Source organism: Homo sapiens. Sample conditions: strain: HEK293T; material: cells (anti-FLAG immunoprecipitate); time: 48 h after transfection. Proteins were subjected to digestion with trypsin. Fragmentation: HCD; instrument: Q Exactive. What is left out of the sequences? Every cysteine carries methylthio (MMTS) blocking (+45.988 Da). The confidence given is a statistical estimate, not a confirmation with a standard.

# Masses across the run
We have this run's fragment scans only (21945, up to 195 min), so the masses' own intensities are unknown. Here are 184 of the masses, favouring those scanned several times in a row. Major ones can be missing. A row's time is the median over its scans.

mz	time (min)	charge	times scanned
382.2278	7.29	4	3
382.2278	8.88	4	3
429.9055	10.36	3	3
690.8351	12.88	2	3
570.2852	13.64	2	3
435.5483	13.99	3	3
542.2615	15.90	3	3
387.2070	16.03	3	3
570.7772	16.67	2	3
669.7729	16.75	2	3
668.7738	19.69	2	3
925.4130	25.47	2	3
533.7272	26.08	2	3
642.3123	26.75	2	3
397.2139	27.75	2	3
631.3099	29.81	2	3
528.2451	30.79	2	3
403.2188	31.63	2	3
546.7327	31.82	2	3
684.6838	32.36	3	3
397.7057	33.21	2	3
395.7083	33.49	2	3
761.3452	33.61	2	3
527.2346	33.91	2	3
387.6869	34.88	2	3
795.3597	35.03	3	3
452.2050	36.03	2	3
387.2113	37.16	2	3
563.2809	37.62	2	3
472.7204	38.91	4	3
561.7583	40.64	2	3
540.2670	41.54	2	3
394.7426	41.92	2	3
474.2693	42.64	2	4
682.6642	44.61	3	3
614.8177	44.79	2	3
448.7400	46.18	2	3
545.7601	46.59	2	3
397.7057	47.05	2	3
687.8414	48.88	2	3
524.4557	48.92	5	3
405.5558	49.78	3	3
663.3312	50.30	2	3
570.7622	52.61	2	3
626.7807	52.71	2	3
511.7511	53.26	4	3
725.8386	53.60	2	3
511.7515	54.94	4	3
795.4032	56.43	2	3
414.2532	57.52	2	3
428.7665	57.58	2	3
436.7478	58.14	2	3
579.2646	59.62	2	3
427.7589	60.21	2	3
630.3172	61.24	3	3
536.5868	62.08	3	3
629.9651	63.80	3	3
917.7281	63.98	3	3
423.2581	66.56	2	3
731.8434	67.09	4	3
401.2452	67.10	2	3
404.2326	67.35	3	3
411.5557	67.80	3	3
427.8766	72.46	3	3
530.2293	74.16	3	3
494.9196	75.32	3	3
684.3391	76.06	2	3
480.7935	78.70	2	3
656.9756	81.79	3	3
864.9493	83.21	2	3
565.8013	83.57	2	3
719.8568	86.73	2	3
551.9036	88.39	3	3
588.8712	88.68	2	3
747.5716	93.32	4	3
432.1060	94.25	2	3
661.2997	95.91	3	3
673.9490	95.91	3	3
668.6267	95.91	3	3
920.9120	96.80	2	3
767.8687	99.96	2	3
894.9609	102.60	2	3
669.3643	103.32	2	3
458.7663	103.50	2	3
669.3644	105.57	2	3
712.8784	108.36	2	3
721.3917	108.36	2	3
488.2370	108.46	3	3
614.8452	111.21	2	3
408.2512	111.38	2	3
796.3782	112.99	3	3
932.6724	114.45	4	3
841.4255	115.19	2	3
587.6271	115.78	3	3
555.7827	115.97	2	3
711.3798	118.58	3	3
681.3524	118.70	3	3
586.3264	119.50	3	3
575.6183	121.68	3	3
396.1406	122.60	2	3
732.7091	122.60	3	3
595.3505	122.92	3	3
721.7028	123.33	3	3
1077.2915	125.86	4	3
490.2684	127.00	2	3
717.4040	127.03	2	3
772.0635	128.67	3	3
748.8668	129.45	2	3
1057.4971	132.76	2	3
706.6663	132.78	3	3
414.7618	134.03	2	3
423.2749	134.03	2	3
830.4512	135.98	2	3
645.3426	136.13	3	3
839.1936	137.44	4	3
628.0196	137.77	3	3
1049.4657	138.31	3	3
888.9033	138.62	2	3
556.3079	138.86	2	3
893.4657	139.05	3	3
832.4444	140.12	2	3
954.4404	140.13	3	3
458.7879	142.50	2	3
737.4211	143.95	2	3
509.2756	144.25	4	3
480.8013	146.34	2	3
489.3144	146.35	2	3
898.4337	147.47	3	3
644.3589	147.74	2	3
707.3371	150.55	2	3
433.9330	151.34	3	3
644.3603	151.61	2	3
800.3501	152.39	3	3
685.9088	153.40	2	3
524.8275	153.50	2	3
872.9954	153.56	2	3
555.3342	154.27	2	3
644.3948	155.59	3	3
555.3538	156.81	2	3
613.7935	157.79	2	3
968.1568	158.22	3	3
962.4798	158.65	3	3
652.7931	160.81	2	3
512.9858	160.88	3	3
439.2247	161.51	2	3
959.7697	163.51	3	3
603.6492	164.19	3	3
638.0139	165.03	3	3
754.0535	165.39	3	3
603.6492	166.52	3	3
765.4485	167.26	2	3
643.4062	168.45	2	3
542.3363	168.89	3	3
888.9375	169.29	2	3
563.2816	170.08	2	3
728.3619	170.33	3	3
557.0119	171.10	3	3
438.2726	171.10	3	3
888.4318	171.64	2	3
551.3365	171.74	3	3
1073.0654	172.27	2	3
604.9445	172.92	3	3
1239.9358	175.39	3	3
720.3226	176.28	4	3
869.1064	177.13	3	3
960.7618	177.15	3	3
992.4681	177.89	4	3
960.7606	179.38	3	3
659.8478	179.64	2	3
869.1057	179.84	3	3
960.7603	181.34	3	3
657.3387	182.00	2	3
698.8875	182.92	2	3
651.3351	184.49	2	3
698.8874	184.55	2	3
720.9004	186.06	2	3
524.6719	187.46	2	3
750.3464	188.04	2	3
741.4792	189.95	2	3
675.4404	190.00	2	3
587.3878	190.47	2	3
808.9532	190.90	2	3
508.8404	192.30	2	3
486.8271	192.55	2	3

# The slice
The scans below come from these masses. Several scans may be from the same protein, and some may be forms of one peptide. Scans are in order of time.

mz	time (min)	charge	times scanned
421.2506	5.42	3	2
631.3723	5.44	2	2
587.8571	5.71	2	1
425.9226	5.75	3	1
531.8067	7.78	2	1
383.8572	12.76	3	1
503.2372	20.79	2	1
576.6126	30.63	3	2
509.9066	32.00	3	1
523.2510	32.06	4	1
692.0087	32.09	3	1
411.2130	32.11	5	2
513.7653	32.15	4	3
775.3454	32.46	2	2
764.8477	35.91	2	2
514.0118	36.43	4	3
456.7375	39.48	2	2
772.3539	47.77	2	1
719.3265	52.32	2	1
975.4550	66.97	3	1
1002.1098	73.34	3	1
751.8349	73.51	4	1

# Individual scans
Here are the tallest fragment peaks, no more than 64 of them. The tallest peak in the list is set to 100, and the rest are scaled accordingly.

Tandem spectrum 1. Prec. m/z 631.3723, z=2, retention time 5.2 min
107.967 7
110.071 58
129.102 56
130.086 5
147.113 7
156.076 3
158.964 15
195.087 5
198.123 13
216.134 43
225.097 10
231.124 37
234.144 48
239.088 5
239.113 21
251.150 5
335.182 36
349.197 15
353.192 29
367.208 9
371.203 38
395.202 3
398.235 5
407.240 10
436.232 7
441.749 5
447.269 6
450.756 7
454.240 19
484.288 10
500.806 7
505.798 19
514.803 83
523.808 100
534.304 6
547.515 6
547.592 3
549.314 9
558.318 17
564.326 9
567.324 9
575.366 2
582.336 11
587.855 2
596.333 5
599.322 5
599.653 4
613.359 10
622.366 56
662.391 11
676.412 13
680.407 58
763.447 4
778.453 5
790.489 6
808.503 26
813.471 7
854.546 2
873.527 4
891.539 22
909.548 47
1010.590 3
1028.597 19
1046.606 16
Fragment matches:
  523.81 y9 2+
  514.80 b9 2+
  110.07 immonium H
  680.41 y6
  622.37 parent-H2O 2+
  129.10 y1-H2O
  234.14 y2
  909.55 y8
  216.13 b2
  371.20 y3
  335.18 b3-H2O
  353.19 b3
  808.50 y7
  891.54 b8
  239.11 internal HT
  1028.60 b9
  454.24 b4
  505.80 b9-H2O 2+
  558.32 b10 2+
  1046.61 y9
  349.20 internal KHT-H2O
  198.12 b2-H2O
  662.39 y6-H2O
  582.34 b5
  484.29 y4
  225.10 internal HS
  549.31 b10-H2O 2+
  564.33 b5-H2O
  367.21 internal KHT
  147.11 y1
  436.23 b4-H2O
  534.30 internal PVIHS
  447.27 internal PVIH
  790.49 y7-H2O
  251.15 internal IH
  778.45 b7
  130.09 y1-NH3
  873.53 b8-H2O
  1010.59 b9-H2O
  587.86 y10 2+
Suggested sequence: SKHTKPVIHSK (99%)
Source protein: PHD finger protein 3 (PHF3, Q92576)

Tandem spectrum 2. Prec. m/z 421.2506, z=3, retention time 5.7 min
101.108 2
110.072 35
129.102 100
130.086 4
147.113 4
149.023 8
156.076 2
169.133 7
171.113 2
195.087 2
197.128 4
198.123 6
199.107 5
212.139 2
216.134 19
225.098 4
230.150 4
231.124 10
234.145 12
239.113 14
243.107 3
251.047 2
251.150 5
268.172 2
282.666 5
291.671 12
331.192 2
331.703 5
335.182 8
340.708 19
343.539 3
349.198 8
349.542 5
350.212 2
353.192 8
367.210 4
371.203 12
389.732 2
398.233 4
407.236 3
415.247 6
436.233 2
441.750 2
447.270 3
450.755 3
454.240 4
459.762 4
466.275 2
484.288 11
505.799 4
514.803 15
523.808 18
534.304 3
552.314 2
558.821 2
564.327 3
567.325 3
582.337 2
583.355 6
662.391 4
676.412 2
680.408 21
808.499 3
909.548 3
The same neutral mass as scan 1, in a different charge state and at about the same time. The peaks in common include that scan's y1, y2, y3, y4, y6, y7, y8 and y9 2+.
Fragment matches:
  129.10 y1-H2O
  110.07 immonium H
  680.41 y6
  216.13 b2
  340.71 y6 2+
  523.81 y9 2+
  514.80 b9 2+
  239.11 internal HT
  291.67 b5 2+
  371.20 y3
  234.15 y2
  484.29 y4
  335.18 b3-H2O
  353.19 b3
  349.20 internal KHT-H2O
  169.13 internal PV-CO
  198.12 b2-H2O
  583.36 y5
  415.25 parent-H2O 3+
  349.54 y9 3+
  251.15 internal IH
  199.11 b2-NH3
  331.70 y6-H2O 2+
  282.67 b5-H2O 2+
  147.11 y1
  225.10 internal HS
  197.13 internal PV
  454.24 b4
  230.15 internal TK
  367.21 internal KHT
  505.80 b9-H2O 2+
  130.09 y1-NH3
  808.50 y7
  447.27 internal PVIH
  534.30 internal PVIHS
  909.55 y8
  564.33 b5-H2O
  466.28 y4-H2O
  212.14 internal TK-H2O
  436.23 b4-H2O
  582.34 b5
  389.73 b7 2+
  101.11 immonium K
  331.19 b6-H2O 2+
Suggested sequence: SKHTKPVIHSK (99%)
Source protein: PHD finger protein 3 (PHF3, Q92576)

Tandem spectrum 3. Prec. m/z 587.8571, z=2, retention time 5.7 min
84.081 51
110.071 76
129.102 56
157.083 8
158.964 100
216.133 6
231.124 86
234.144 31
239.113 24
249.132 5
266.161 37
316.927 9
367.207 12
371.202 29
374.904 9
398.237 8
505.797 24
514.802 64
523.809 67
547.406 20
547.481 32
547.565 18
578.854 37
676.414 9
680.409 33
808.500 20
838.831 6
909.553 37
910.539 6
Relative to scan 2, this peptide measures about 87.03 Da lighter. Shared peaks include that scan's y2, y3, y6, y7, y8 and y9 2+. Shifted by that mass: that scan's b3 to 266.16 (b2 here), b4 to 367.21 (b3 here).
Fragment matches:
  110.07 immonium H
  523.81 y9 2+
  514.80 b9 2+
  129.10 y1-H2O
  84.08 immonium K-NH3
  909.55 y8
  578.85 parent-H2O 2+
  266.16 b2
  680.41 y6
  234.14 y2
  371.20 y3
  239.11 internal HT
  505.80 b9-H2O 2+
  808.50 y7
  367.21 b3
  216.13 y2-H2O
  249.13 b2-NH3
Suggested sequence: KHTKPVIHSK (99%)
Source protein: PHD finger protein 3 (PHF3, Q92576)

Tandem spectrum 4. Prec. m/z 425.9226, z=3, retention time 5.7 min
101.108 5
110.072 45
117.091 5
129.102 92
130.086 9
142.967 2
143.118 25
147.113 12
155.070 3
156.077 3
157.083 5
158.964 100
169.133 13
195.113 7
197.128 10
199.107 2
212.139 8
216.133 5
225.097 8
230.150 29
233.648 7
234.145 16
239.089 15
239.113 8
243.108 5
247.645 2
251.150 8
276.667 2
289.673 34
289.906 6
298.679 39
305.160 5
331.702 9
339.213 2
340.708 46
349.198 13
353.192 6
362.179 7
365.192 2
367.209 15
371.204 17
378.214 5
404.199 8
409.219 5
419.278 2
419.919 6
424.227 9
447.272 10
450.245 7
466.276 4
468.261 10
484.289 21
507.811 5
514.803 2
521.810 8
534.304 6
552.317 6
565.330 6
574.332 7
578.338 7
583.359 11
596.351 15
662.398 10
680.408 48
Relative to scan 1, the neutral mass is about 14.02 Da heavier. Shared peaks include scan 1's y1, y2, y3, y4 and y6. Shifted by that mass, divided by the ion's charge: that scan's b2 to 230.15, b3 to 367.21, b4 to 468.26, b5 to 596.35, b9 2+ to 521.81.
Fragment matches:
  129.10 y1-H2O
  680.41 y6
  340.71 y6 2+
  110.07 immonium H
  298.68 b5 2+
  289.67 b5-H2O 2+
  230.15 b2
  484.29 y4
  371.20 y3
  234.15 y2
  367.21 b3
  596.35 b5
  169.13 internal PV-CO
  349.20 b3-H2O
  147.11 y1
  583.36 y5
  197.13 internal PV
  447.27 internal PVIH
  468.26 b4
  662.40 y6-H2O
  130.09 y1-NH3
  331.70 y6-H2O 2+
  251.15 internal IH
  521.81 b9 2+
  239.11 internal HT
  212.14 b2-H2O
  225.10 internal HS
  450.25 b4-H2O
  578.34 b5-H2O
  419.92 parent-H2O 3+
  565.33 b10 2+
  353.19 y3-H2O
  534.30 internal PVIHS
  216.13 y2-H2O
  101.11 immonium K
  466.28 y4-H2O
  514.80 y9-H2O 2+
  339.21 a3
Suggested sequence: SK(+14.02)HTKPVIHSK (90%)
Source protein: PHD finger protein 3 (PHF3, Q92576)

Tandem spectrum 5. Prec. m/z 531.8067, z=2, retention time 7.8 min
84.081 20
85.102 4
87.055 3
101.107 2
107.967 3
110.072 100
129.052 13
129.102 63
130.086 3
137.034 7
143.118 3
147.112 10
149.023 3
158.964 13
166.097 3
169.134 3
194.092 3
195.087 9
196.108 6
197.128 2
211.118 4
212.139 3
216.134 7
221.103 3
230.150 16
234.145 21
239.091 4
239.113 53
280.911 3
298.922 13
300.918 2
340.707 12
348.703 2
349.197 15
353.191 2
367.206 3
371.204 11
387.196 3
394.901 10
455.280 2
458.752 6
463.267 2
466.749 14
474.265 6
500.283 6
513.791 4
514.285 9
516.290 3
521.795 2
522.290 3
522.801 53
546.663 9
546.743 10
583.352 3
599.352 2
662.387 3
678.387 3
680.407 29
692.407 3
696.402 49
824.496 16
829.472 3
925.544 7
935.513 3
Fragment matches:
  110.07 immonium H
  129.10 y1-H2O
  239.11 b2
  522.80 parent-H2O 2+
  696.40 y6
  234.15 y2
  84.08 immonium K-NH3
  824.50 y7
  230.15 internal TK
  349.20 b3-H2O
  371.20 y3
  147.11 y1
  216.13 y2-H2O
  925.54 y8
  458.75 b8 2+
  211.12 a2
  221.10 b2-H2O
  130.09 y1-NH3
  678.39 y6-H2O
  692.41 b6
  829.47 b7
  367.21 b3
  583.35 y5
  212.14 internal TK-H2O
  463.27 internal P(+15.99)VIH
  353.19 y3-H2O
  348.70 y6 2+
  101.11 immonium K
Suggested sequence: HTKP(+15.99)VIHSK (25%)
Source protein: PHD finger protein 3 (PHF3, Q92576), if the peptide is right

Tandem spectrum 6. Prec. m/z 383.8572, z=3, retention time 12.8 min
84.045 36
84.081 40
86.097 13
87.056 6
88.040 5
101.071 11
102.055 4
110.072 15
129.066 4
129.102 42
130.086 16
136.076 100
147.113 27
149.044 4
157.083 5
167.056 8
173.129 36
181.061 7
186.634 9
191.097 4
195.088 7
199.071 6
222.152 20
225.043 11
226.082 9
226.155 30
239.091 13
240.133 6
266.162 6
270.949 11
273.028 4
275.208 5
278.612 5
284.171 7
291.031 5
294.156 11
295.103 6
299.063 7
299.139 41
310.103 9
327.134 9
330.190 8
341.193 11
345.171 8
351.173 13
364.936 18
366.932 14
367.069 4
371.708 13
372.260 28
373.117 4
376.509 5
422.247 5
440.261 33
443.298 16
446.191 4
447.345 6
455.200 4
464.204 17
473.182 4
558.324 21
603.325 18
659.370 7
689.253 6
Fragment matches:
  129.10 y1-H2O
  84.08 immonium K-NH3
  84.05 immonium Q-NH3
  372.26 y3
  147.11 y1
  558.32 y5
  222.15 y4 2+
  443.30 y4
  130.09 y1-NH3
  371.71 y7-H2O 2+
  101.07 a1
  186.63 y3 2+
  226.08 b2-NH3
  330.19 y6 2+
  659.37 y6
  87.06 immonium N
  689.25 b6-H2O
  275.21 y2
  88.04 immonium D
  473.18 b4-H2O
  373.12 b3-NH3
Suggested sequence: QNM(+15.99)TTDAPKK (99%)
Source protein: PHD finger protein 3 (PHF3, Q92576)

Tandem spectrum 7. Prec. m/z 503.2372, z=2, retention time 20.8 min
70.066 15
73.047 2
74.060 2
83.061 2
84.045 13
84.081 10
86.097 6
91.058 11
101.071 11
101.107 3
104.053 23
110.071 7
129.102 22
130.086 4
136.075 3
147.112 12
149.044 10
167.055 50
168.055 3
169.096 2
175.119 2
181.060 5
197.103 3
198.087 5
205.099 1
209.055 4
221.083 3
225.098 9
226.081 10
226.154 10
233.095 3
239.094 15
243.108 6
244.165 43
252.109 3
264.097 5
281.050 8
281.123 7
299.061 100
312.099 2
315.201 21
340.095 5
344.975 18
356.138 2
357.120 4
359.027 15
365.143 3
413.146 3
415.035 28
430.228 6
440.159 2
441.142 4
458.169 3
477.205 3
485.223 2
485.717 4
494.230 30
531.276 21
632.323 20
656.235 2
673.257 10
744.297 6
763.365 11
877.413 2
Fragment matches:
  244.17 y2
  494.23 parent-H2O 2+
  104.05 immonium M
  129.10 y1-H2O
  315.20 y3
  531.28 y5
  632.32 y6
  70.07 immonium P
  84.05 immonium Q-NH3
  147.11 y1
  101.07 a1
  763.37 y7
  226.08 b2-NH3
  673.26 b6-H2O
  226.15 y2-H2O
  84.08 immonium K-NH3
  225.10 b2-H2O
  430.23 y4
  744.30 b7-H2O
  243.11 b2
  357.12 b3-NH3
  130.09 y1-NH3
  458.17 b4-NH3
  101.11 immonium K
  877.41 y8
  356.14 b3-H2O
  74.06 immonium T
Suggested sequence: QNMTTDAPK (99%)
Source protein: PHD finger protein 3 (PHF3, Q92576)

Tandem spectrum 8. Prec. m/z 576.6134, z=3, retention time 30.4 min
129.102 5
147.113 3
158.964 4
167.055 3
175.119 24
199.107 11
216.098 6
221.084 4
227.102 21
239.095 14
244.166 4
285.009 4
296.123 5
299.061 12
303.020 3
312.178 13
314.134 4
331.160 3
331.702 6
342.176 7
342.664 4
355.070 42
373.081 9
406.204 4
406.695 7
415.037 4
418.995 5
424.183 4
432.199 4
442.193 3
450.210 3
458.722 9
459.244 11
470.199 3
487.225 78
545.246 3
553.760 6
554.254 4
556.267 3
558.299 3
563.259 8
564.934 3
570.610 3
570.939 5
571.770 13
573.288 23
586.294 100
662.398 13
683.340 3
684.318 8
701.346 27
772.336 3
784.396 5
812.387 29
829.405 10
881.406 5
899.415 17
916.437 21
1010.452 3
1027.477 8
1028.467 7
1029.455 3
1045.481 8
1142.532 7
Fragment matches:
  586.29 b5
  487.23 b4
  812.39 b7
  701.35 y5
  175.12 y1
  573.29 y4
  916.44 y7
  227.10 internal PE
  899.42 b8
  571.77 y9 2+
  312.18 y2
  199.11 internal PE-CO
  459.24 y3
  829.41 y6
  458.72 y7 2+
  684.32 y5-NH3
  1027.48 b9
  563.26 y9-NH3 2+
  1045.48 y8
  1142.53 y9
  342.18 b6 2+
  406.70 b7 2+
  216.10 internal NT
  570.94 parent-NH3 3+
  296.12 internal PES-H2O
  881.41 b8-H2O
  784.40 a7
  314.13 internal PES
  342.66 y5-NH3 2+
  450.21 b8 2+
  570.61 parent-H2O 3+
  442.19 internal PESQ
  558.30 a5
  683.34 b6
  470.20 b4-NH3
  556.27 y4-NH3
  1010.45 b9-NH3
Suggested sequence: RNTDVPESQQNFHR (99%)
Source protein: PHD finger protein 3 (PHF3, Q92576)

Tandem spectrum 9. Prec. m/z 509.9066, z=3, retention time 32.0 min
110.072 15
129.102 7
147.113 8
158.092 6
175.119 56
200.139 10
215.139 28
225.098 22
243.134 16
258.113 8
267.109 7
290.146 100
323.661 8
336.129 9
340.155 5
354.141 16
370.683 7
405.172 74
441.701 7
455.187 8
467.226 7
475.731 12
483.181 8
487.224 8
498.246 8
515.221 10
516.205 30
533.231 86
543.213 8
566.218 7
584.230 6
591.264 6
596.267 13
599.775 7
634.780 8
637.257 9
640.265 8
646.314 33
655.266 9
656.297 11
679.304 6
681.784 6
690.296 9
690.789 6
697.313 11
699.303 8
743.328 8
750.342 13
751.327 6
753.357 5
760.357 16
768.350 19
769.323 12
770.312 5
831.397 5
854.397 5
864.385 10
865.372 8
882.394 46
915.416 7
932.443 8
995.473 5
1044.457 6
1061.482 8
Fragment matches:
  290.15 y2
  533.23 y4
  405.17 y3
  175.12 y1
  882.39 b8
  646.31 y5
  516.21 y4-NH3
  215.14 a2
  225.10 internal SH
  768.35 b7
  354.14 internal ESH
  243.13 b2
  760.36 y6
  110.07 immonium H
  596.27 b5
  750.34 b7-H2O
  697.31 b6
  864.39 b8-H2O
  515.22 y4-H2O
  336.13 internal ESH-H2O
  634.78 y11-NH3 2+
  323.66 y5 2+
  483.18 internal ESHE
  932.44 y8
  258.11 y4-H2O 2+
  699.30 y12-NH3 2+
  865.37 b8-NH3
  498.25 b9 2+
  743.33 y6-NH3
  1061.48 y9
  455.19 internal SHET
  467.23 b4
  441.70 b8 2+
  599.78 y10 2+
  915.42 y8-NH3
  267.11 internal HE
  679.30 b6-H2O
  591.26 y10-NH3 2+
  1044.46 y9-NH3
  158.09 y1-NH3
  831.40 y7
  340.16 b6-H2O 2+
  995.47 b9
  854.40 a8
Suggested sequence: IESHETANLQDDR (99%)
Source protein: PHD finger protein 3 (PHF3, Q92576)

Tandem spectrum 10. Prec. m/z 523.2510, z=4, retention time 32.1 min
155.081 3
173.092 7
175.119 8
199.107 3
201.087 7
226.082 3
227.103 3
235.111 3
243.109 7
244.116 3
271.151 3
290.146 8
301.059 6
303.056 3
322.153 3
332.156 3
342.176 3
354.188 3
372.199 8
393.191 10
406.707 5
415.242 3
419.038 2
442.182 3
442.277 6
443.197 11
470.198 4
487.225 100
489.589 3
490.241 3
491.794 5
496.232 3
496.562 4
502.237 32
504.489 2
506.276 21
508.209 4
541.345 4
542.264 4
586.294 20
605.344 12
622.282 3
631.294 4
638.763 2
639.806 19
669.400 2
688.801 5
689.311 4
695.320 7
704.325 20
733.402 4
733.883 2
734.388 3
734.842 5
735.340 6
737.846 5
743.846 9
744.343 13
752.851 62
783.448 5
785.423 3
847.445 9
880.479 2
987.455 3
Fragment matches:
  487.23 b4
  752.85 y12 2+
  502.24 y12 3+
  586.29 b5
  704.33 y11 2+
  744.34 y12-NH3 2+
  743.85 y12-H2O 2+
  372.20 b3
  243.11 internal QN
  695.32 y11-H2O 2+
  470.20 b4-NH3
  271.15 b2
  235.11 b4-H2O 2+
  342.18 b6 2+
  354.19 b3-H2O
  244.12 b4 2+
  880.48 y7-NH3
Suggested sequence: RNTDVPESQQNFHRPVK with a calcium ion in place of two protons (+37.947 Da) (unlocalised) (40%)
Source protein: PHD finger protein 3 (PHF3, Q92576), if the peptide is right

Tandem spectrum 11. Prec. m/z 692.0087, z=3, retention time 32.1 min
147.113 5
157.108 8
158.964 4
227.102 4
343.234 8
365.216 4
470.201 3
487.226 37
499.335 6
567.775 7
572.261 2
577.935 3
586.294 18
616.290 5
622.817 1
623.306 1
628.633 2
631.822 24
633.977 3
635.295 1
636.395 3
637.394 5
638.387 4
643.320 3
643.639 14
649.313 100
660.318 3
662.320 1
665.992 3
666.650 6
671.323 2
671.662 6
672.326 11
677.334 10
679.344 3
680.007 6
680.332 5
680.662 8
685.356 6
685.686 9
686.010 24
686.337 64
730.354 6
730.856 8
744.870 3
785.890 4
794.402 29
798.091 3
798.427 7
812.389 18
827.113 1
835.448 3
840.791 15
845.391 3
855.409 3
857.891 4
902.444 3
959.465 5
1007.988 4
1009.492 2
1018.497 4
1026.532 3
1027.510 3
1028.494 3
Fragment matches: none made
Suggested sequence: no confident match

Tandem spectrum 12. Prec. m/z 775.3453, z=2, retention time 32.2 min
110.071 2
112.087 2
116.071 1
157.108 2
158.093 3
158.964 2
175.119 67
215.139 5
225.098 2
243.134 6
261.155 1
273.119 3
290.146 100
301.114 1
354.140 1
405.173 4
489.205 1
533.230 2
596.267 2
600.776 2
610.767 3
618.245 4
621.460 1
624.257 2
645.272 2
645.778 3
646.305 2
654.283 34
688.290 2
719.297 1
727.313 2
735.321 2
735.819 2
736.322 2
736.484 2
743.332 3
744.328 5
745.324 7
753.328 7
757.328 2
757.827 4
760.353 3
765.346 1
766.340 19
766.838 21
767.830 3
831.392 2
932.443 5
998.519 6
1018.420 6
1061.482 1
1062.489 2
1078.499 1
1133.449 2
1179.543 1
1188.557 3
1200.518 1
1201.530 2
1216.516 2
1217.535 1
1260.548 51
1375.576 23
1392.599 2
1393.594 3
Fragment matches: none made
Suggested sequence: no peptide assigned

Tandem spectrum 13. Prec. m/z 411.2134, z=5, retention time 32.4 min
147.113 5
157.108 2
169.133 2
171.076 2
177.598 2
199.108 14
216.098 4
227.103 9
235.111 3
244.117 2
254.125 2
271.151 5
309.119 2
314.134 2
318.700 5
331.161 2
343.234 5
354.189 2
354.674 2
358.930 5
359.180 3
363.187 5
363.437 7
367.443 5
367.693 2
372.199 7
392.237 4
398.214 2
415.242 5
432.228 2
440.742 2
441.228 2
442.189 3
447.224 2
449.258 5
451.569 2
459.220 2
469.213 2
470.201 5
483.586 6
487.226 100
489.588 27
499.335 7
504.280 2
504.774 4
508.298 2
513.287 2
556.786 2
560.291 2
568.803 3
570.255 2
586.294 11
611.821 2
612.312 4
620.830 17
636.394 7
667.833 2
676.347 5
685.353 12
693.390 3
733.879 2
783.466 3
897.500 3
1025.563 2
Relative to scan 8, this peptide measures about 324.21 Da heavier. The peaks in common include scan 8's b4 and b5. Shifted by that mass: that scan's y1 to 499.34 (y4 here), y2 to 636.39 (y5 here), y3 to 783.47 (y6 here), y4 to 897.50 (y7 here), y5 to 1025.56 (y8 here).
Fragment matches:
  487.23 b4
  489.59 y12 3+
  620.83 y10 2+
  199.11 internal PE-CO
  685.35 y11 2+
  586.29 b5
  227.10 internal PE
  636.39 y5
  499.34 y4
  372.20 b3
  318.70 y5 2+
  676.35 y11-H2O 2+
  271.15 b2
  147.11 y1
  449.26 y7 2+
  343.23 y3
  470.20 b4-NH3
  504.77 y8-NH3 2+
  612.31 y10-NH3 2+
  392.24 y6 2+
  216.10 internal NT
  568.80 y9-NH3 2+
  897.50 y7
  235.11 b4-H2O 2+
  783.47 y6
  354.19 b3-H2O
  513.29 y8 2+
  244.12 b4 2+
  314.13 internal PES
  177.60 b3-H2O 2+
  733.88 y12 2+
  440.74 y7-NH3 2+
  469.21 b4-H2O
  1025.56 y8
  570.26 internal PESQQ
  611.82 y10-H2O 2+
  254.13 b2-NH3
Suggested sequence: RNTDVPESQQNFHRPVK (99%)
Source protein: PHD finger protein 3 (PHF3, Q92576)

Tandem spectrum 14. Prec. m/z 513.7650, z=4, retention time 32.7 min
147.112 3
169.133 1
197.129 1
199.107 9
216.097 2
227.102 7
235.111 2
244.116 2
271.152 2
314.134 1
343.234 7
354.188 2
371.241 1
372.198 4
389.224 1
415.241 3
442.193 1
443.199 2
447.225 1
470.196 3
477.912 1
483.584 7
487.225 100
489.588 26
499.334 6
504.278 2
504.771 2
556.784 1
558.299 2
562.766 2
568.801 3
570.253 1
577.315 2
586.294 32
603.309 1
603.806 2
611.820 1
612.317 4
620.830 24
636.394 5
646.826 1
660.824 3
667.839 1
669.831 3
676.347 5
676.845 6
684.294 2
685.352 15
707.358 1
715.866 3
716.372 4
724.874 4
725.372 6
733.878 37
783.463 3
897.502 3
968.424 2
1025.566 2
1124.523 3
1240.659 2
The same neutral mass as scan 13, at another charge and at about the same time. Shared peaks include that scan's y5, y6, y7, y8, y10 2+, y11 2+, y12 2+ and y12 3+.
Fragment matches:
  487.23 b4
  733.88 y12 2+
  586.29 b5
  489.59 y12 3+
  620.83 y10 2+
  685.35 y11 2+
  199.11 internal PE-CO
  227.10 internal PE
  343.23 y3
  499.33 y4
  725.37 y12-H2O 2+ M+1
  676.85 y11-NH3 2+
  636.39 y5
  676.35 y11-H2O 2+
  372.20 b3
  724.87 y12-H2O 2+
  612.32 y10-NH3 2+
  897.50 y7
  470.20 b4-NH3
  783.46 y6
  147.11 y1
  568.80 y9-NH3 2+
  235.11 b4-H2O 2+
  1025.57 y8
  244.12 b4 2+
  271.15 b2
  558.30 a5
  354.19 b3-H2O
  684.29 internal PESQQN
  577.32 y9 2+
  1240.66 y10
  504.77 y8-NH3 2+
  216.10 internal NT
  611.82 y10-H2O 2+
  197.13 internal VP
  314.13 internal PES
  570.25 internal PESQQ
  442.19 internal PESQ
  169.13 internal VP-CO
Suggested sequence: RNTDVPESQQNFHRPVK (99%)
Source protein: PHD finger protein 3 (PHF3, Q92576)

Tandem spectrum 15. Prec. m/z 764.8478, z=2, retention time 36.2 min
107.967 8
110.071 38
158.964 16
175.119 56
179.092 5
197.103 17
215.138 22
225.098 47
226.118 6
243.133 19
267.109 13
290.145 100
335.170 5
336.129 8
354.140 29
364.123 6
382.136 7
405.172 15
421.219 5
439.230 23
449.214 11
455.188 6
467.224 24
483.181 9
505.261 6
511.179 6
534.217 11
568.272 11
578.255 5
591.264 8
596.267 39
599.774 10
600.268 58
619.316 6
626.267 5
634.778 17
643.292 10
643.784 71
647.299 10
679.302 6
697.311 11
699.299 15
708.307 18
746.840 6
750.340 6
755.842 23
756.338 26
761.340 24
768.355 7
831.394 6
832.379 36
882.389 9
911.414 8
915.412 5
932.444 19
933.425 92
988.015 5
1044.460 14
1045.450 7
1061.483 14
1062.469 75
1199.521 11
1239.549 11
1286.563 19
Compared with scan 9, this peptide measures about 0.98 Da heavier. Recurring here: that scan's b4, b5, b6, b7, b8, y1, y2 and y3. Moved by the same mass: scan 9's y4 to 534.22, y5 to 647.30, y6 to 761.34, y7 to 832.38, y8 to 933.43.
Fragment matches:
  290.15 y2
  933.43 y8
  1062.47 y9
  643.78 y11 2+
  600.27 y10 2+
  175.12 y1
  225.10 internal SH
  596.27 b5
  110.07 immonium H
  832.38 y7
  354.14 internal ESH
  756.34 parent-NH3 2+
  761.34 y6
  467.22 b4
  755.84 parent-H2O 2+
  439.23 a4
  215.14 a2
  1286.56 y11
  243.13 b2
  708.31 y12 2+
  634.78 y11-H2O 2+
  197.10 internal SH-CO
  405.17 y3
  699.30 y12-H2O 2+
  1044.46 y9-H2O
  267.11 internal HE
  1199.52 y10
  697.31 b6
  568.27 a5
  449.21 b4-H2O
  1239.55 b11
  534.22 y4
  647.30 y5
  882.39 b8
  483.18 internal ESHE
  336.13 internal ESH-H2O
  591.26 y10-H2O 2+
  1045.45 y9-NH3
  768.36 b7
  750.34 b7-H2O
  455.19 internal SHET
  679.30 b6-H2O
  578.26 b5-H2O
  915.41 y8-H2O
Suggested sequence: IESHETANLQ(+0.98)DDR (99%)
Source protein: PHD finger protein 3 (PHF3, Q92576)

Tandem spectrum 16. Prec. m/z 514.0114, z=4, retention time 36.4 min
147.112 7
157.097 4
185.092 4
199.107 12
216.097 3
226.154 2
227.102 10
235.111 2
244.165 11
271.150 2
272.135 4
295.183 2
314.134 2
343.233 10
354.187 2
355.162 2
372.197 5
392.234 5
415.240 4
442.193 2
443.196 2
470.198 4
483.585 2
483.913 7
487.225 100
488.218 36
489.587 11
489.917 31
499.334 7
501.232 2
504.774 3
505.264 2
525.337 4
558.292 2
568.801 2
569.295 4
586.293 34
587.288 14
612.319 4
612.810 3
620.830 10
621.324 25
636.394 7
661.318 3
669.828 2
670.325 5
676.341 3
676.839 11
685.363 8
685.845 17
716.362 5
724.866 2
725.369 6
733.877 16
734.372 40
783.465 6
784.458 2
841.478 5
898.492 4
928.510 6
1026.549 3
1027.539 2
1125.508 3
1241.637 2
Relative to scan 14, this peptide measures about 0.99 Da heavier. The peaks in common include scan 14's b3, b4, b5, y1, y3, y4, y5 and y6. Shifted by that mass, divided by the ion's charge: scan 14's y7 to 898.49, y8 to 1026.55, y10 to 1241.64, y10 2+ to 621.32, y11 2+ to 685.85.
Fragment matches:
  487.23 b4
  734.37 y12 2+
  586.29 b5
  489.92 y12 3+
  621.32 y10 2+
  685.85 y11 2+
  199.11 internal PE-CO
  676.84 y11-H2O 2+
  343.23 y3
  227.10 internal PE
  636.39 y5
  499.33 y4
  147.11 y1
  725.37 y12-H2O 2+
  783.47 y6
  392.23 y6 2+
  372.20 b3
  898.49 y7
  612.32 y10-H2O 2+
  470.20 b4-NH3
  569.30 y9-NH3 2+
  612.81 y10-NH3 2+
  1026.55 y8
  216.10 internal NT
  271.15 b2
  314.13 internal PES
  1241.64 y10
  235.11 b4-H2O 2+
  505.26 y8-NH3 2+
  442.19 internal PESQ
  354.19 b3-H2O
Suggested sequence: RNTDVPESQQN(+0.98)FHRPVK (98%)
Source protein: PHD finger protein 3 (PHF3, Q92576)

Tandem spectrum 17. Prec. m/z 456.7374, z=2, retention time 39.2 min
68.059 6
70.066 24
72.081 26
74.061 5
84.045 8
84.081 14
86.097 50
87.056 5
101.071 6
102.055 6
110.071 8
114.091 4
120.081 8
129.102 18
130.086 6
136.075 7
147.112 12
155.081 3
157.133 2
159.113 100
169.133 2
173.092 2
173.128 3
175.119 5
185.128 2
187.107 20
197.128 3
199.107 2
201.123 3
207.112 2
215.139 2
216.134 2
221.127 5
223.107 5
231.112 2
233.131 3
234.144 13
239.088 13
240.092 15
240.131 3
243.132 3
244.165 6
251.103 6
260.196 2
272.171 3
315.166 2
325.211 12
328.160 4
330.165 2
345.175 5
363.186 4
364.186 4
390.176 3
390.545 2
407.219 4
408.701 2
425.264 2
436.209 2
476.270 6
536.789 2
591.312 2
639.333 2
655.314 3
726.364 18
Fragment matches:
  159.11 a2
  86.10 immonium L/I
  72.08 immonium V
  187.11 b2
  726.36 y6
  129.10 y1-H2O
  84.08 immonium K-NH3
  234.14 y2
  147.11 y1
  84.05 immonium E-H2O
  136.08 immonium Y
  130.09 y1-NH3
  102.06 immonium E
  251.10 internal SY
  476.27 y4
  223.11 internal SY-CO
  345.18 y3-H2O
  364.19 internal SYL
  363.19 y3
  243.13 internal LE
  639.33 y5
  216.13 y2-H2O
  330.17 internal LES
  215.14 internal LE-CO
Suggested sequence: SVSYLESK (99%)
Source protein: PHD finger protein 3 (PHF3, Q92576)

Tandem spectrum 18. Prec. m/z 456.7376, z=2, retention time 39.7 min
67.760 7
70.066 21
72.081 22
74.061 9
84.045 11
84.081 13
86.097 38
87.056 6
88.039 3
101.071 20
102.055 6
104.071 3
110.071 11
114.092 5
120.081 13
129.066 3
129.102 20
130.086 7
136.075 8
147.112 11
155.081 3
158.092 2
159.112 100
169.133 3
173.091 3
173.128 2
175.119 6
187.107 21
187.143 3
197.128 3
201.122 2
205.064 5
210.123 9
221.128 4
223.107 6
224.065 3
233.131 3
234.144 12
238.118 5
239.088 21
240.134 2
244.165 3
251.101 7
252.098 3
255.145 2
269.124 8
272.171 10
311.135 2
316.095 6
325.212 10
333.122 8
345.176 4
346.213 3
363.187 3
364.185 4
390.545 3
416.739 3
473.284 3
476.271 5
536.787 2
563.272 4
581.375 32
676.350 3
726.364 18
Same precursor as scan 17. Shared peaks include that scan's b2, y1, y2, y3, y4 and y6.
Fragment matches:
  159.11 a2
  86.10 immonium L/I
  72.08 immonium V
  187.11 b2
  129.10 y1-H2O
  726.36 y6
  84.08 immonium K-NH3
  234.14 y2
  84.05 immonium E-H2O
  147.11 y1
  136.08 immonium Y
  130.09 y1-NH3
  251.10 internal SY
  102.06 immonium E
  223.11 internal SY-CO
  476.27 y4
  345.18 y3-H2O
  364.19 internal SYL
  363.19 y3
Suggested sequence: SVSYLESK (98%)
Source protein: PHD finger protein 3 (PHF3, Q92576)

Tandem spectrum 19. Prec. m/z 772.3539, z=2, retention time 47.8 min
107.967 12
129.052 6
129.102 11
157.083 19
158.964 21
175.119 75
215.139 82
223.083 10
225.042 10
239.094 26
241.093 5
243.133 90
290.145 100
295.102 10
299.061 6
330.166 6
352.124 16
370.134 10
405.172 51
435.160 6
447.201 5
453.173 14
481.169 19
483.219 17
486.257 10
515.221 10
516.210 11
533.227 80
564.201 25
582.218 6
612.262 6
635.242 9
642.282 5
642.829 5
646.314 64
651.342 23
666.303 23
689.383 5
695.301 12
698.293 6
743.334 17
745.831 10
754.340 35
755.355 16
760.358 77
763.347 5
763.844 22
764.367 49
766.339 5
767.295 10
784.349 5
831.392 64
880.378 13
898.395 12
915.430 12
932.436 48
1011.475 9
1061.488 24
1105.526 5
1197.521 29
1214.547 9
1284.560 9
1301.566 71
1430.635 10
Against scan 9, the neutral mass is about 16.00 Da heavier. Recurring here: scan 9's y2, y3, y4, y5, y6, y7, y8 and y9. Moved by the same mass: scan 9's b4 to 483.22, b5 to 612.26, b7 to 784.35, b8 to 898.40, b9 to 1011.48.
Fragment matches:
  290.15 y2
  243.13 b2
  215.14 a2
  533.23 y4
  760.36 y6
  175.12 y1
  1301.57 y11
  831.39 y7
  646.31 y5
  405.17 y3
  932.44 y8
  1197.52 y10-NH3
  1061.49 y9
  763.84 parent-NH3 2+
  743.33 y6-NH3
  483.22 b4
  352.12 internal ESH(+15.99)-H2O
  880.38 b8-H2O
  915.43 y8-NH3
  898.40 b8
  695.30 b6-H2O
  516.21 y4-NH3
  223.08 internal SH(+15.99)-H2O
  515.22 y4-H2O
  1430.64 y12
  370.13 internal ESH(+15.99)
  1214.55 y10
  1011.48 b9
  1284.56 y11-NH3
  330.17 b3
  612.26 b5
  763.35 parent-H2O 2+
  766.34 b7-H2O
  642.28 y11-H2O 2+
  241.09 internal SH(+15.99)
  784.35 b7
Suggested sequence: IESH(+15.99)ETANLQDDR (90%)
Source protein: PHD finger protein 3 (PHF3, Q92576)

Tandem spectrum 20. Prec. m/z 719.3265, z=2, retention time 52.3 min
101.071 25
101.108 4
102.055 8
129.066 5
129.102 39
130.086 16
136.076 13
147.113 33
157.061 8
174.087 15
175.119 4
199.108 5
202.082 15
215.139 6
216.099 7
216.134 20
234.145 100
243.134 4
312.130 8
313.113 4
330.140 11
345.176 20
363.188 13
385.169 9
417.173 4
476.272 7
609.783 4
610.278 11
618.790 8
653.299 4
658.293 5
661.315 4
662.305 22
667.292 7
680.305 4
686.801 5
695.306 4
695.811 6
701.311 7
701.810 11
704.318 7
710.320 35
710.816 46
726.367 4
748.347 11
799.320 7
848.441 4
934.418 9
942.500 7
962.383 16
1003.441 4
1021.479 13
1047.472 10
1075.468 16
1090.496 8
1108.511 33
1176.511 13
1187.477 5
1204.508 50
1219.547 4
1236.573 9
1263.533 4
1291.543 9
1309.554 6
Fragment matches: none made
Suggested sequence: no peptide assigned

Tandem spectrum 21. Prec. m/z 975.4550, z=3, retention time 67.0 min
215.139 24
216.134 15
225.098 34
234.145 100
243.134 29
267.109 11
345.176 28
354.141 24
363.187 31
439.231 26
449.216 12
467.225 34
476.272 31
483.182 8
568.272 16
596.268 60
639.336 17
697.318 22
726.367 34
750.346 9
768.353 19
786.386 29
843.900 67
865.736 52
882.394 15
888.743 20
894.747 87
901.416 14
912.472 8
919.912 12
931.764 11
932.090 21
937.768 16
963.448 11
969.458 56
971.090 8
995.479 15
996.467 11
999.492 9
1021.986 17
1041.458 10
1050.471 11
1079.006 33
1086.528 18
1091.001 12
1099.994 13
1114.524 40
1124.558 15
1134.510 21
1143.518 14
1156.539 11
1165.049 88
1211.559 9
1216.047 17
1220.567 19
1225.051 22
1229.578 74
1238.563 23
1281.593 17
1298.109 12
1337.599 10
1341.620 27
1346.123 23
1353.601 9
Compared with scan 9, the neutral mass is about 1396.65 Da heavier. Shared peaks include that scan's b2, b4, b5, b6, b7, b8 and b9. Shifted by that mass, divided by the ion's charge: scan 9's y5 2+ to 1021.99 (y18 2+ here), y10 2+ to 1298.11 (y23 2+ here).
Fragment matches:
  234.15 y2
  1165.05 y21 2+
  894.75 y24 3+
  1229.58 y22 2+
  843.90 y15 2+
  596.27 b5
  969.46 parent-H2O 3+
  865.74 y23 3+
  1114.52 y20 2+
  467.23 b4
  225.10 internal SH
  726.37 y6
  1079.01 y19 2+
  476.27 y4
  363.19 y3
  786.39 y14 2+
  243.13 b2
  345.18 y3-H2O
  1341.62 y24 2+
  439.23 a4
  354.14 internal ESH
  215.14 a2
  1346.12 b24 2+
  1238.56 b11
  697.32 b6
  1225.05 b22 2+
  1134.51 b21-H2O 2+
  768.35 b7
  1220.57 b11-H2O
  1086.53 y10
  1281.59 b23 2+
  639.34 y5
  1021.99 y18 2+
  1216.05 b22-H2O 2+
  568.27 a5
  216.13 y2-H2O
  995.48 b9
  882.39 b8
  1143.52 b21 2+
  901.42 y16 2+
  1099.99 b20 2+
  1091.00 b20-H2O 2+
  449.22 b4-H2O
  919.91 b16 2+
  1298.11 y23 2+
  1050.47 b19 2+
  1156.54 y21-NH3 2+
  267.11 internal HE
  1041.46 b19-H2O 2+
  1337.60 b24-NH3 2+
  750.35 b7-H2O
  999.49 y9
  1353.60 b12
  483.18 internal ESHE
  912.47 y8
Suggested sequence: IESHETANLQDDRNSQSSSVSYLESK (99%)
Source protein: PHD finger protein 3 (PHF3, Q92576)

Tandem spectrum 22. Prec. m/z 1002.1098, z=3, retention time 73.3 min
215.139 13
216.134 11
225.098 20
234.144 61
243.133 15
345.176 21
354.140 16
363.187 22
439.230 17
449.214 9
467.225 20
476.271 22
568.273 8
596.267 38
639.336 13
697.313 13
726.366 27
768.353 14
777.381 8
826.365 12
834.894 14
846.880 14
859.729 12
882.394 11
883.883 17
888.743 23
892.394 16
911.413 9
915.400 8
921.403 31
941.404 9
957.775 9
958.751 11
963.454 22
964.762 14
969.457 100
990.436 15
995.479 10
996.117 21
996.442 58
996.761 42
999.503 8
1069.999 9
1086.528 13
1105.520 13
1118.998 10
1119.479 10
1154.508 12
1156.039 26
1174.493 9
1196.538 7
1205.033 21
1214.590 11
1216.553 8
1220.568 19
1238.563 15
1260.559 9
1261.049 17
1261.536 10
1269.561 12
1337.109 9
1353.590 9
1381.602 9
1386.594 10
Against scan 21, this peptide measures about 79.96 Da heavier. Recurring here: scan 21's b12, y2, y3, y4, y5, y6, y9 and y10. Moved by the same mass, divided by the ion's charge: that scan's y14 2+ to 826.37, y15 2+ to 883.88, y16 2+ to 941.40, y19 2+ to 1119.00, y20 2+ to 1154.51.
Fragment matches:
  969.46 parent-H3PO4 3+
  234.14 y2
  996.44 parent-NH3 3+
  596.27 b5
  921.40 y24 3+
  726.37 y6
  1156.04 y21-H3PO4 2+
  363.19 y3
  476.27 y4
  1205.03 y21 2+
  345.18 y3-H2O
  467.23 b4
  225.10 internal SH
  1261.05 y22-NH3 2+
  439.23 a4
  883.88 y15 2+
  892.39 y23 3+
  354.14 internal ESH
  1238.56 b11
  243.13 b2
  846.88 b15-H3PO4 2+
  834.89 y15-H3PO4 2+
  768.35 b7
  1105.52 b10-H2O
  1086.53 y10
  639.34 y5
  697.31 b6
  215.14 a2
  1269.56 y22 2+
  1154.51 y20 2+
  826.37 y14 2+
  882.39 b8
  1214.59 y11
  216.13 y2-H2O
  995.48 b9
  1119.00 y19 2+
  941.40 y16 2+
  1174.49 b21-H2O 2+
  1353.59 b12
  1070.00 y19-H3PO4 2+
  1337.11 b24-H3PO4 2+
  449.21 b4-H2O
  568.27 a5
  777.38 y14-H3PO4 2+
  999.50 y9
Suggested sequence: IESHETANLQDDRNS(+79.97)QSSSVSYLESK (98%)
Source protein: PHD finger protein 3 (PHF3, Q92576)

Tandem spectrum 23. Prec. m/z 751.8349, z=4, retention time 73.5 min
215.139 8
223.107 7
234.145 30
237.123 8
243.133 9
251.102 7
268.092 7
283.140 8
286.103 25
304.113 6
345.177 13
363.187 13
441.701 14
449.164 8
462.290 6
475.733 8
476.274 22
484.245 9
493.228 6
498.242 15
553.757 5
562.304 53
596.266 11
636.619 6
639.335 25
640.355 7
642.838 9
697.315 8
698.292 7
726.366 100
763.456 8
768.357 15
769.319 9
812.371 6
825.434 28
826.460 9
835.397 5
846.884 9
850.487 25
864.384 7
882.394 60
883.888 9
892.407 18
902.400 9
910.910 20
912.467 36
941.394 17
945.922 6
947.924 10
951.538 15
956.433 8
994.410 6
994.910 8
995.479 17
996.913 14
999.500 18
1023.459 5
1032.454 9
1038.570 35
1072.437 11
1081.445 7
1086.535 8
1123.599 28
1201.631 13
Same neutral mass as scan 22, in a different charge state and at about the same time. Shared peaks include scan 22's y3, y4, y5, y6, y9, y10, y15 2+ and y16 2+.
Fragment matches:
  726.37 y6
  882.39 b8
  912.47 y8
  234.15 y2
  825.43 y7
  639.34 y5
  476.27 y4
  910.91 b16-H3PO4 2+
  999.50 y9
  995.48 b9
  941.39 y16 2+
  498.24 b9 2+
  768.36 b7
  996.91 y17-NH3 2+
  441.70 b8 2+
  363.19 y3
  345.18 y3-H2O
  596.27 b5
  243.13 b2
  883.89 y15 2+
  846.88 b15-H3PO4 2+
  1086.54 y10
  956.43 y17-H3PO4 2+
  994.91 b17-NH3 2+
  697.32 b6
  215.14 a2
  251.10 internal SY
  223.11 internal SY-CO
  698.29 b18 3+
  1081.45 b19-H2O 2+
  864.38 b8-H2O
  994.41 b17-H2O 2+
  493.23 internal SYLE
  812.37 b14 2+
  553.76 b10-NH3 2+
Suggested sequence: IESHETANLQDDRNS(+79.97)QSSSVSYLESK (95%)
Source protein: PHD finger protein 3 (PHF3, Q92576)

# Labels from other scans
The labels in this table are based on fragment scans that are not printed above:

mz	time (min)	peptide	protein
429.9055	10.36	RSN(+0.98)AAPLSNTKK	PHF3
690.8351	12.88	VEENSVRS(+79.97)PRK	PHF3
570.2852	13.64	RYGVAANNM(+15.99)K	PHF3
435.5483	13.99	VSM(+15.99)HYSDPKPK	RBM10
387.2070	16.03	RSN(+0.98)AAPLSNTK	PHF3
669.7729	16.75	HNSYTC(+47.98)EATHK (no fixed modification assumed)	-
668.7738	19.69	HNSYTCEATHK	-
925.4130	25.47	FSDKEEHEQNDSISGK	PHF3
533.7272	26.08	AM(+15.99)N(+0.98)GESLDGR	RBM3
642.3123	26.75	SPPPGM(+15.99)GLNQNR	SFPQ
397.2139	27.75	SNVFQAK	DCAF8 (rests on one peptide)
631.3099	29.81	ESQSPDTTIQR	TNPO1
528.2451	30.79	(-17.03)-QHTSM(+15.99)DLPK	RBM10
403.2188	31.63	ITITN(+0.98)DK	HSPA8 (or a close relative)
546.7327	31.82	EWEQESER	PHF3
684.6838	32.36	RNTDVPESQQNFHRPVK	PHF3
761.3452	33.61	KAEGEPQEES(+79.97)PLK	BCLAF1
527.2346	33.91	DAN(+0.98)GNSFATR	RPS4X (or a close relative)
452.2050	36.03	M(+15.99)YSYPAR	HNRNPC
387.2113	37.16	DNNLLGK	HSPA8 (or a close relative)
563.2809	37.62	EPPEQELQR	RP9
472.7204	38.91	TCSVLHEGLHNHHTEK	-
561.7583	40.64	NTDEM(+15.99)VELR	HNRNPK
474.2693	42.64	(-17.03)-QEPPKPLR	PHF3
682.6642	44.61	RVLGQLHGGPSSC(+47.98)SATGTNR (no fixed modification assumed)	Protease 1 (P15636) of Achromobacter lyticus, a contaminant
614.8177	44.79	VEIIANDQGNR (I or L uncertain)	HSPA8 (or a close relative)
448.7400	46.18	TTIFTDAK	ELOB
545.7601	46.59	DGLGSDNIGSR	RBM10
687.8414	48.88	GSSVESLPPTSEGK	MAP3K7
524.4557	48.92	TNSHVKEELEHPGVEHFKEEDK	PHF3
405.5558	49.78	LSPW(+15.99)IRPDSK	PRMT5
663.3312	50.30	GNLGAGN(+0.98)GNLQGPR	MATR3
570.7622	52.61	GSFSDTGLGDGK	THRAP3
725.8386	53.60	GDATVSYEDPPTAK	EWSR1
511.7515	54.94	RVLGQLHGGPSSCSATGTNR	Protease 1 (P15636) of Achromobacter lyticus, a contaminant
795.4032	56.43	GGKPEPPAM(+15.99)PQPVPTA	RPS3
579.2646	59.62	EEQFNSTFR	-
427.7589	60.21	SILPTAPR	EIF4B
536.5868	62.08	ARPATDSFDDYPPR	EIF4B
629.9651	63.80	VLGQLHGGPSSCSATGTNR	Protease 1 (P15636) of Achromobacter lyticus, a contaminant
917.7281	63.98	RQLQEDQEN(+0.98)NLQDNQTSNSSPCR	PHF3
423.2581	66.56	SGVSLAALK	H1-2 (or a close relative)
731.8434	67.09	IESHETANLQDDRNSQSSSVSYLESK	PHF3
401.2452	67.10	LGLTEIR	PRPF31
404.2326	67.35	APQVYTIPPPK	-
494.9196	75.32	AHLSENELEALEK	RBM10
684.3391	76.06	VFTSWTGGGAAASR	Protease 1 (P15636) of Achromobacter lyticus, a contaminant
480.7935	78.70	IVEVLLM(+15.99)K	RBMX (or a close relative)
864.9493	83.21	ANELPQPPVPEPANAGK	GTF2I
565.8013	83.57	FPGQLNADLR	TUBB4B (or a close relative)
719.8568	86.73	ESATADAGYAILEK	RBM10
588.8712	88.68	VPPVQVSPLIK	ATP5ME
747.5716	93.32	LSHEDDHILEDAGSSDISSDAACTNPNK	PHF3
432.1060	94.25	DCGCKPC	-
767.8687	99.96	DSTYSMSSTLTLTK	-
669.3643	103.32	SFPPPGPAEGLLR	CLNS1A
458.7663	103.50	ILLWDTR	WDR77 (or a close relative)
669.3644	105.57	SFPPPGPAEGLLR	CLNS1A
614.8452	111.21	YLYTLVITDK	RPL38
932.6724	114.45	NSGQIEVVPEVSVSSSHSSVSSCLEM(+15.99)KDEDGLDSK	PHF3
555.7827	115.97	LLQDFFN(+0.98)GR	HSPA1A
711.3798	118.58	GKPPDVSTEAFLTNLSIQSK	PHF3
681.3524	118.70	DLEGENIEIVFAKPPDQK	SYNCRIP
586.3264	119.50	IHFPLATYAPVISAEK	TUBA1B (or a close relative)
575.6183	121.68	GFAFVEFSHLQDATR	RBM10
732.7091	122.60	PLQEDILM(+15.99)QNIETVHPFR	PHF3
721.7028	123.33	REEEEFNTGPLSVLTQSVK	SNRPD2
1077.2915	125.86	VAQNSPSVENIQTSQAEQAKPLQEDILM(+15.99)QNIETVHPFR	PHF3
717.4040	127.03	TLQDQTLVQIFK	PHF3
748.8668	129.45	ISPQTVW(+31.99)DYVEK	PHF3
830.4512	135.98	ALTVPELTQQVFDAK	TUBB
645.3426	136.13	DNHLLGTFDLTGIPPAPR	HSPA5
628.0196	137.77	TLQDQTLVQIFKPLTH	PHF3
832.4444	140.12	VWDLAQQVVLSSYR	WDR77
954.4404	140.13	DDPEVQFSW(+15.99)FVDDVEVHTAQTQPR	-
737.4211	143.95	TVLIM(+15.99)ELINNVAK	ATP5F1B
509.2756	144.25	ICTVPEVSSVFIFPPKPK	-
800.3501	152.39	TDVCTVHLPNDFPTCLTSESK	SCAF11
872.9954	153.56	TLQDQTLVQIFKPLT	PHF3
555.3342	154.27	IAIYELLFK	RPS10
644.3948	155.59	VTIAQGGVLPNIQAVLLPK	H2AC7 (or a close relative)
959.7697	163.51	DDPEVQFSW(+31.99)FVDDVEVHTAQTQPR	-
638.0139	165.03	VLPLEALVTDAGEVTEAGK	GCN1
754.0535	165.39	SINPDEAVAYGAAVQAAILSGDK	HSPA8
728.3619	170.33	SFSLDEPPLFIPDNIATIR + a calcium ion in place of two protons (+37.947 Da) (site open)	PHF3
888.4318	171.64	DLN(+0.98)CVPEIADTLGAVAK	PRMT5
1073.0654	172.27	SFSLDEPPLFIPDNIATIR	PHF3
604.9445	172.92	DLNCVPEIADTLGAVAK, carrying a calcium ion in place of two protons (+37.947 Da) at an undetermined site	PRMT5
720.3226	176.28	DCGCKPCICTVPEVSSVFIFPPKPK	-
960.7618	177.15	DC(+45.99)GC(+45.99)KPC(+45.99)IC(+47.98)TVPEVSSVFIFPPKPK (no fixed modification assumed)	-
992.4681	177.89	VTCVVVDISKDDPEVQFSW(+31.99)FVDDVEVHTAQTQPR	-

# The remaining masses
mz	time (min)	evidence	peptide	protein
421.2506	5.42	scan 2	SKHTKPVIHSK	PHF3
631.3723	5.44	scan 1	SKHTKPVIHSK	PHF3
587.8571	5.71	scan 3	KHTKPVIHSK	PHF3
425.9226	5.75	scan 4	SK(+14.02)HTKPVIHSK	PHF3
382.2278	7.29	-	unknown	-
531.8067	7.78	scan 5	HTKP(+15.99)VIHSK (only a guess)	PHF3, if the peptide is right
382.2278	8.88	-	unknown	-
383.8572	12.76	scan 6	QNM(+15.99)TTDAPKK	PHF3
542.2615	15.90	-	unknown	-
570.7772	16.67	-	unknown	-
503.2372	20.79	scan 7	QNMTTDAPK	PHF3
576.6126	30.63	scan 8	RNTDVPESQQNFHR	PHF3
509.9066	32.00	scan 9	IESHETANLQDDR	PHF3
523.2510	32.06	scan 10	RNTDVPESQQNFHRPVK, carrying a calcium ion in place of two protons (+37.947 Da) at an undetermined site (only a guess)	PHF3, if the peptide is right
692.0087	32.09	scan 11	unknown	-
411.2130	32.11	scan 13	RNTDVPESQQNFHRPVK	PHF3
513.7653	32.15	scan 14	RNTDVPESQQNFHRPVK	PHF3
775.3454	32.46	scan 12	unknown	-
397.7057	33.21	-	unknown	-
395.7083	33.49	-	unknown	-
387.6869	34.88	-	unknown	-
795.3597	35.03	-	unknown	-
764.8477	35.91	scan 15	IESHETANLQ(+0.98)DDR	PHF3
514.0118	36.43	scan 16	RNTDVPESQQN(+0.98)FHRPVK	PHF3
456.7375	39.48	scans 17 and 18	SVSYLESK	PHF3
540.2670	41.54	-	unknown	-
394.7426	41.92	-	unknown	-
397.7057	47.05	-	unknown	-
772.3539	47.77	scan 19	IESH(+15.99)ETANLQDDR	PHF3
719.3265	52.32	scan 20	unknown	-
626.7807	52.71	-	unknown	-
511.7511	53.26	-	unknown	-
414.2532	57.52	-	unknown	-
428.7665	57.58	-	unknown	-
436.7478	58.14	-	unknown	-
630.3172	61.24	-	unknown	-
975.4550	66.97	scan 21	IESHETANLQDDRNSQSSSVSYLESK	PHF3
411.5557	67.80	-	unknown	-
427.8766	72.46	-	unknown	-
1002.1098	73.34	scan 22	IESHETANLQDDRNS(+79.97)QSSSVSYLESK	PHF3
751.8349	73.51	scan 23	IESHETANLQDDRNS(+79.97)QSSSVSYLESK	PHF3
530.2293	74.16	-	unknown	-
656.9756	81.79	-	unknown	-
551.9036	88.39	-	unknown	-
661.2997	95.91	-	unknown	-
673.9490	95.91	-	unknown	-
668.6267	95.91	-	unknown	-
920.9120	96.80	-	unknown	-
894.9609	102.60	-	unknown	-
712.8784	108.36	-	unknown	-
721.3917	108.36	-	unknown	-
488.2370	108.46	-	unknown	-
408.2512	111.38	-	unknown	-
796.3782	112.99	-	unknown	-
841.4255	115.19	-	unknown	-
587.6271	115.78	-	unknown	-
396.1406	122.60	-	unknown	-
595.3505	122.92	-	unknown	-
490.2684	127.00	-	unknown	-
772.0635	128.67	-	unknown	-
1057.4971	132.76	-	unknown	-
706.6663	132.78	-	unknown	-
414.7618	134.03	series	probably an ethoxylated polymer, one of a series with steps of C2H4O	-
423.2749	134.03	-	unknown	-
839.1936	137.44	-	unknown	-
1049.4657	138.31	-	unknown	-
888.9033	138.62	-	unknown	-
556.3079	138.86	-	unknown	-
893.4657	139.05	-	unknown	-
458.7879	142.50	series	probably an ethoxylated polymer, one of a series with steps of C2H4O	-
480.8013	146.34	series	probably an ethoxylated polymer, one of a series with steps of C2H4O	-
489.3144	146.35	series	probably an ethoxylated polymer, one of a series with steps of C2H4O	-
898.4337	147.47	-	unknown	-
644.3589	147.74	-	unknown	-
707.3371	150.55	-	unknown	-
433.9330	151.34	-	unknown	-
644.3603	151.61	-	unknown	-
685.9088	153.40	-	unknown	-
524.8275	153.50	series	probably an ethoxylated polymer, one of a series with steps of C2H4O	-
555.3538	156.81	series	probably an ethoxylated polymer, one of a series with steps of C2H4O	-
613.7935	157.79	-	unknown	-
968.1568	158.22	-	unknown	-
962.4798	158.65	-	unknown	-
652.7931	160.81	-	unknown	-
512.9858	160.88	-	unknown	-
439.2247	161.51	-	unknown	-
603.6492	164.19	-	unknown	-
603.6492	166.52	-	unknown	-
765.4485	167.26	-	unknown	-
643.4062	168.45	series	probably an ethoxylated polymer, one of a series with steps of C2H4O	-
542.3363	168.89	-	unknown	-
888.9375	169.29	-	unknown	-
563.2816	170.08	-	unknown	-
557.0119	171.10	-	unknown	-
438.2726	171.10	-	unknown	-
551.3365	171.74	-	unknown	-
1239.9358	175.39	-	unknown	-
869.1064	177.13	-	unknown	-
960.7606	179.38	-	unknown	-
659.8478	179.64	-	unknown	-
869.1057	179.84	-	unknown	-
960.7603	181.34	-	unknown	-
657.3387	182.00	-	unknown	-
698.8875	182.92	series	probably an ethoxylated polymer, one of a series with steps of C2H4O	-
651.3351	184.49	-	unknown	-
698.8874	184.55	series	probably an ethoxylated polymer, one of a series with steps of C2H4O	-
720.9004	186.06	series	probably an ethoxylated polymer, one of a series with steps of C2H4O	-
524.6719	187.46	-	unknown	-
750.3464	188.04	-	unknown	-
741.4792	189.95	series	probably an ethoxylated polymer, one of a series with steps of C2H4O	-
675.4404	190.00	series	probably an ethoxylated polymer, one of a series with steps of C2H4O	-
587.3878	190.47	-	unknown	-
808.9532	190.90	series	probably an ethoxylated polymer, one of a series with steps of C2H4O	-
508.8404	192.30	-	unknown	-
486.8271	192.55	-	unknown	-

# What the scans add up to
- Scans 1, 2, 3, 4, 6, 7, 8, 9, 13, 14, 15, 16, 17, 18, 19, 21, 22 and 23: 9 peptides of PHD finger protein 3 (PHF3, Q92576). These scans cover residues 459-484, 488-508 and 530-546 of its 2039 residues. Scans 5 and 10 may belong here too.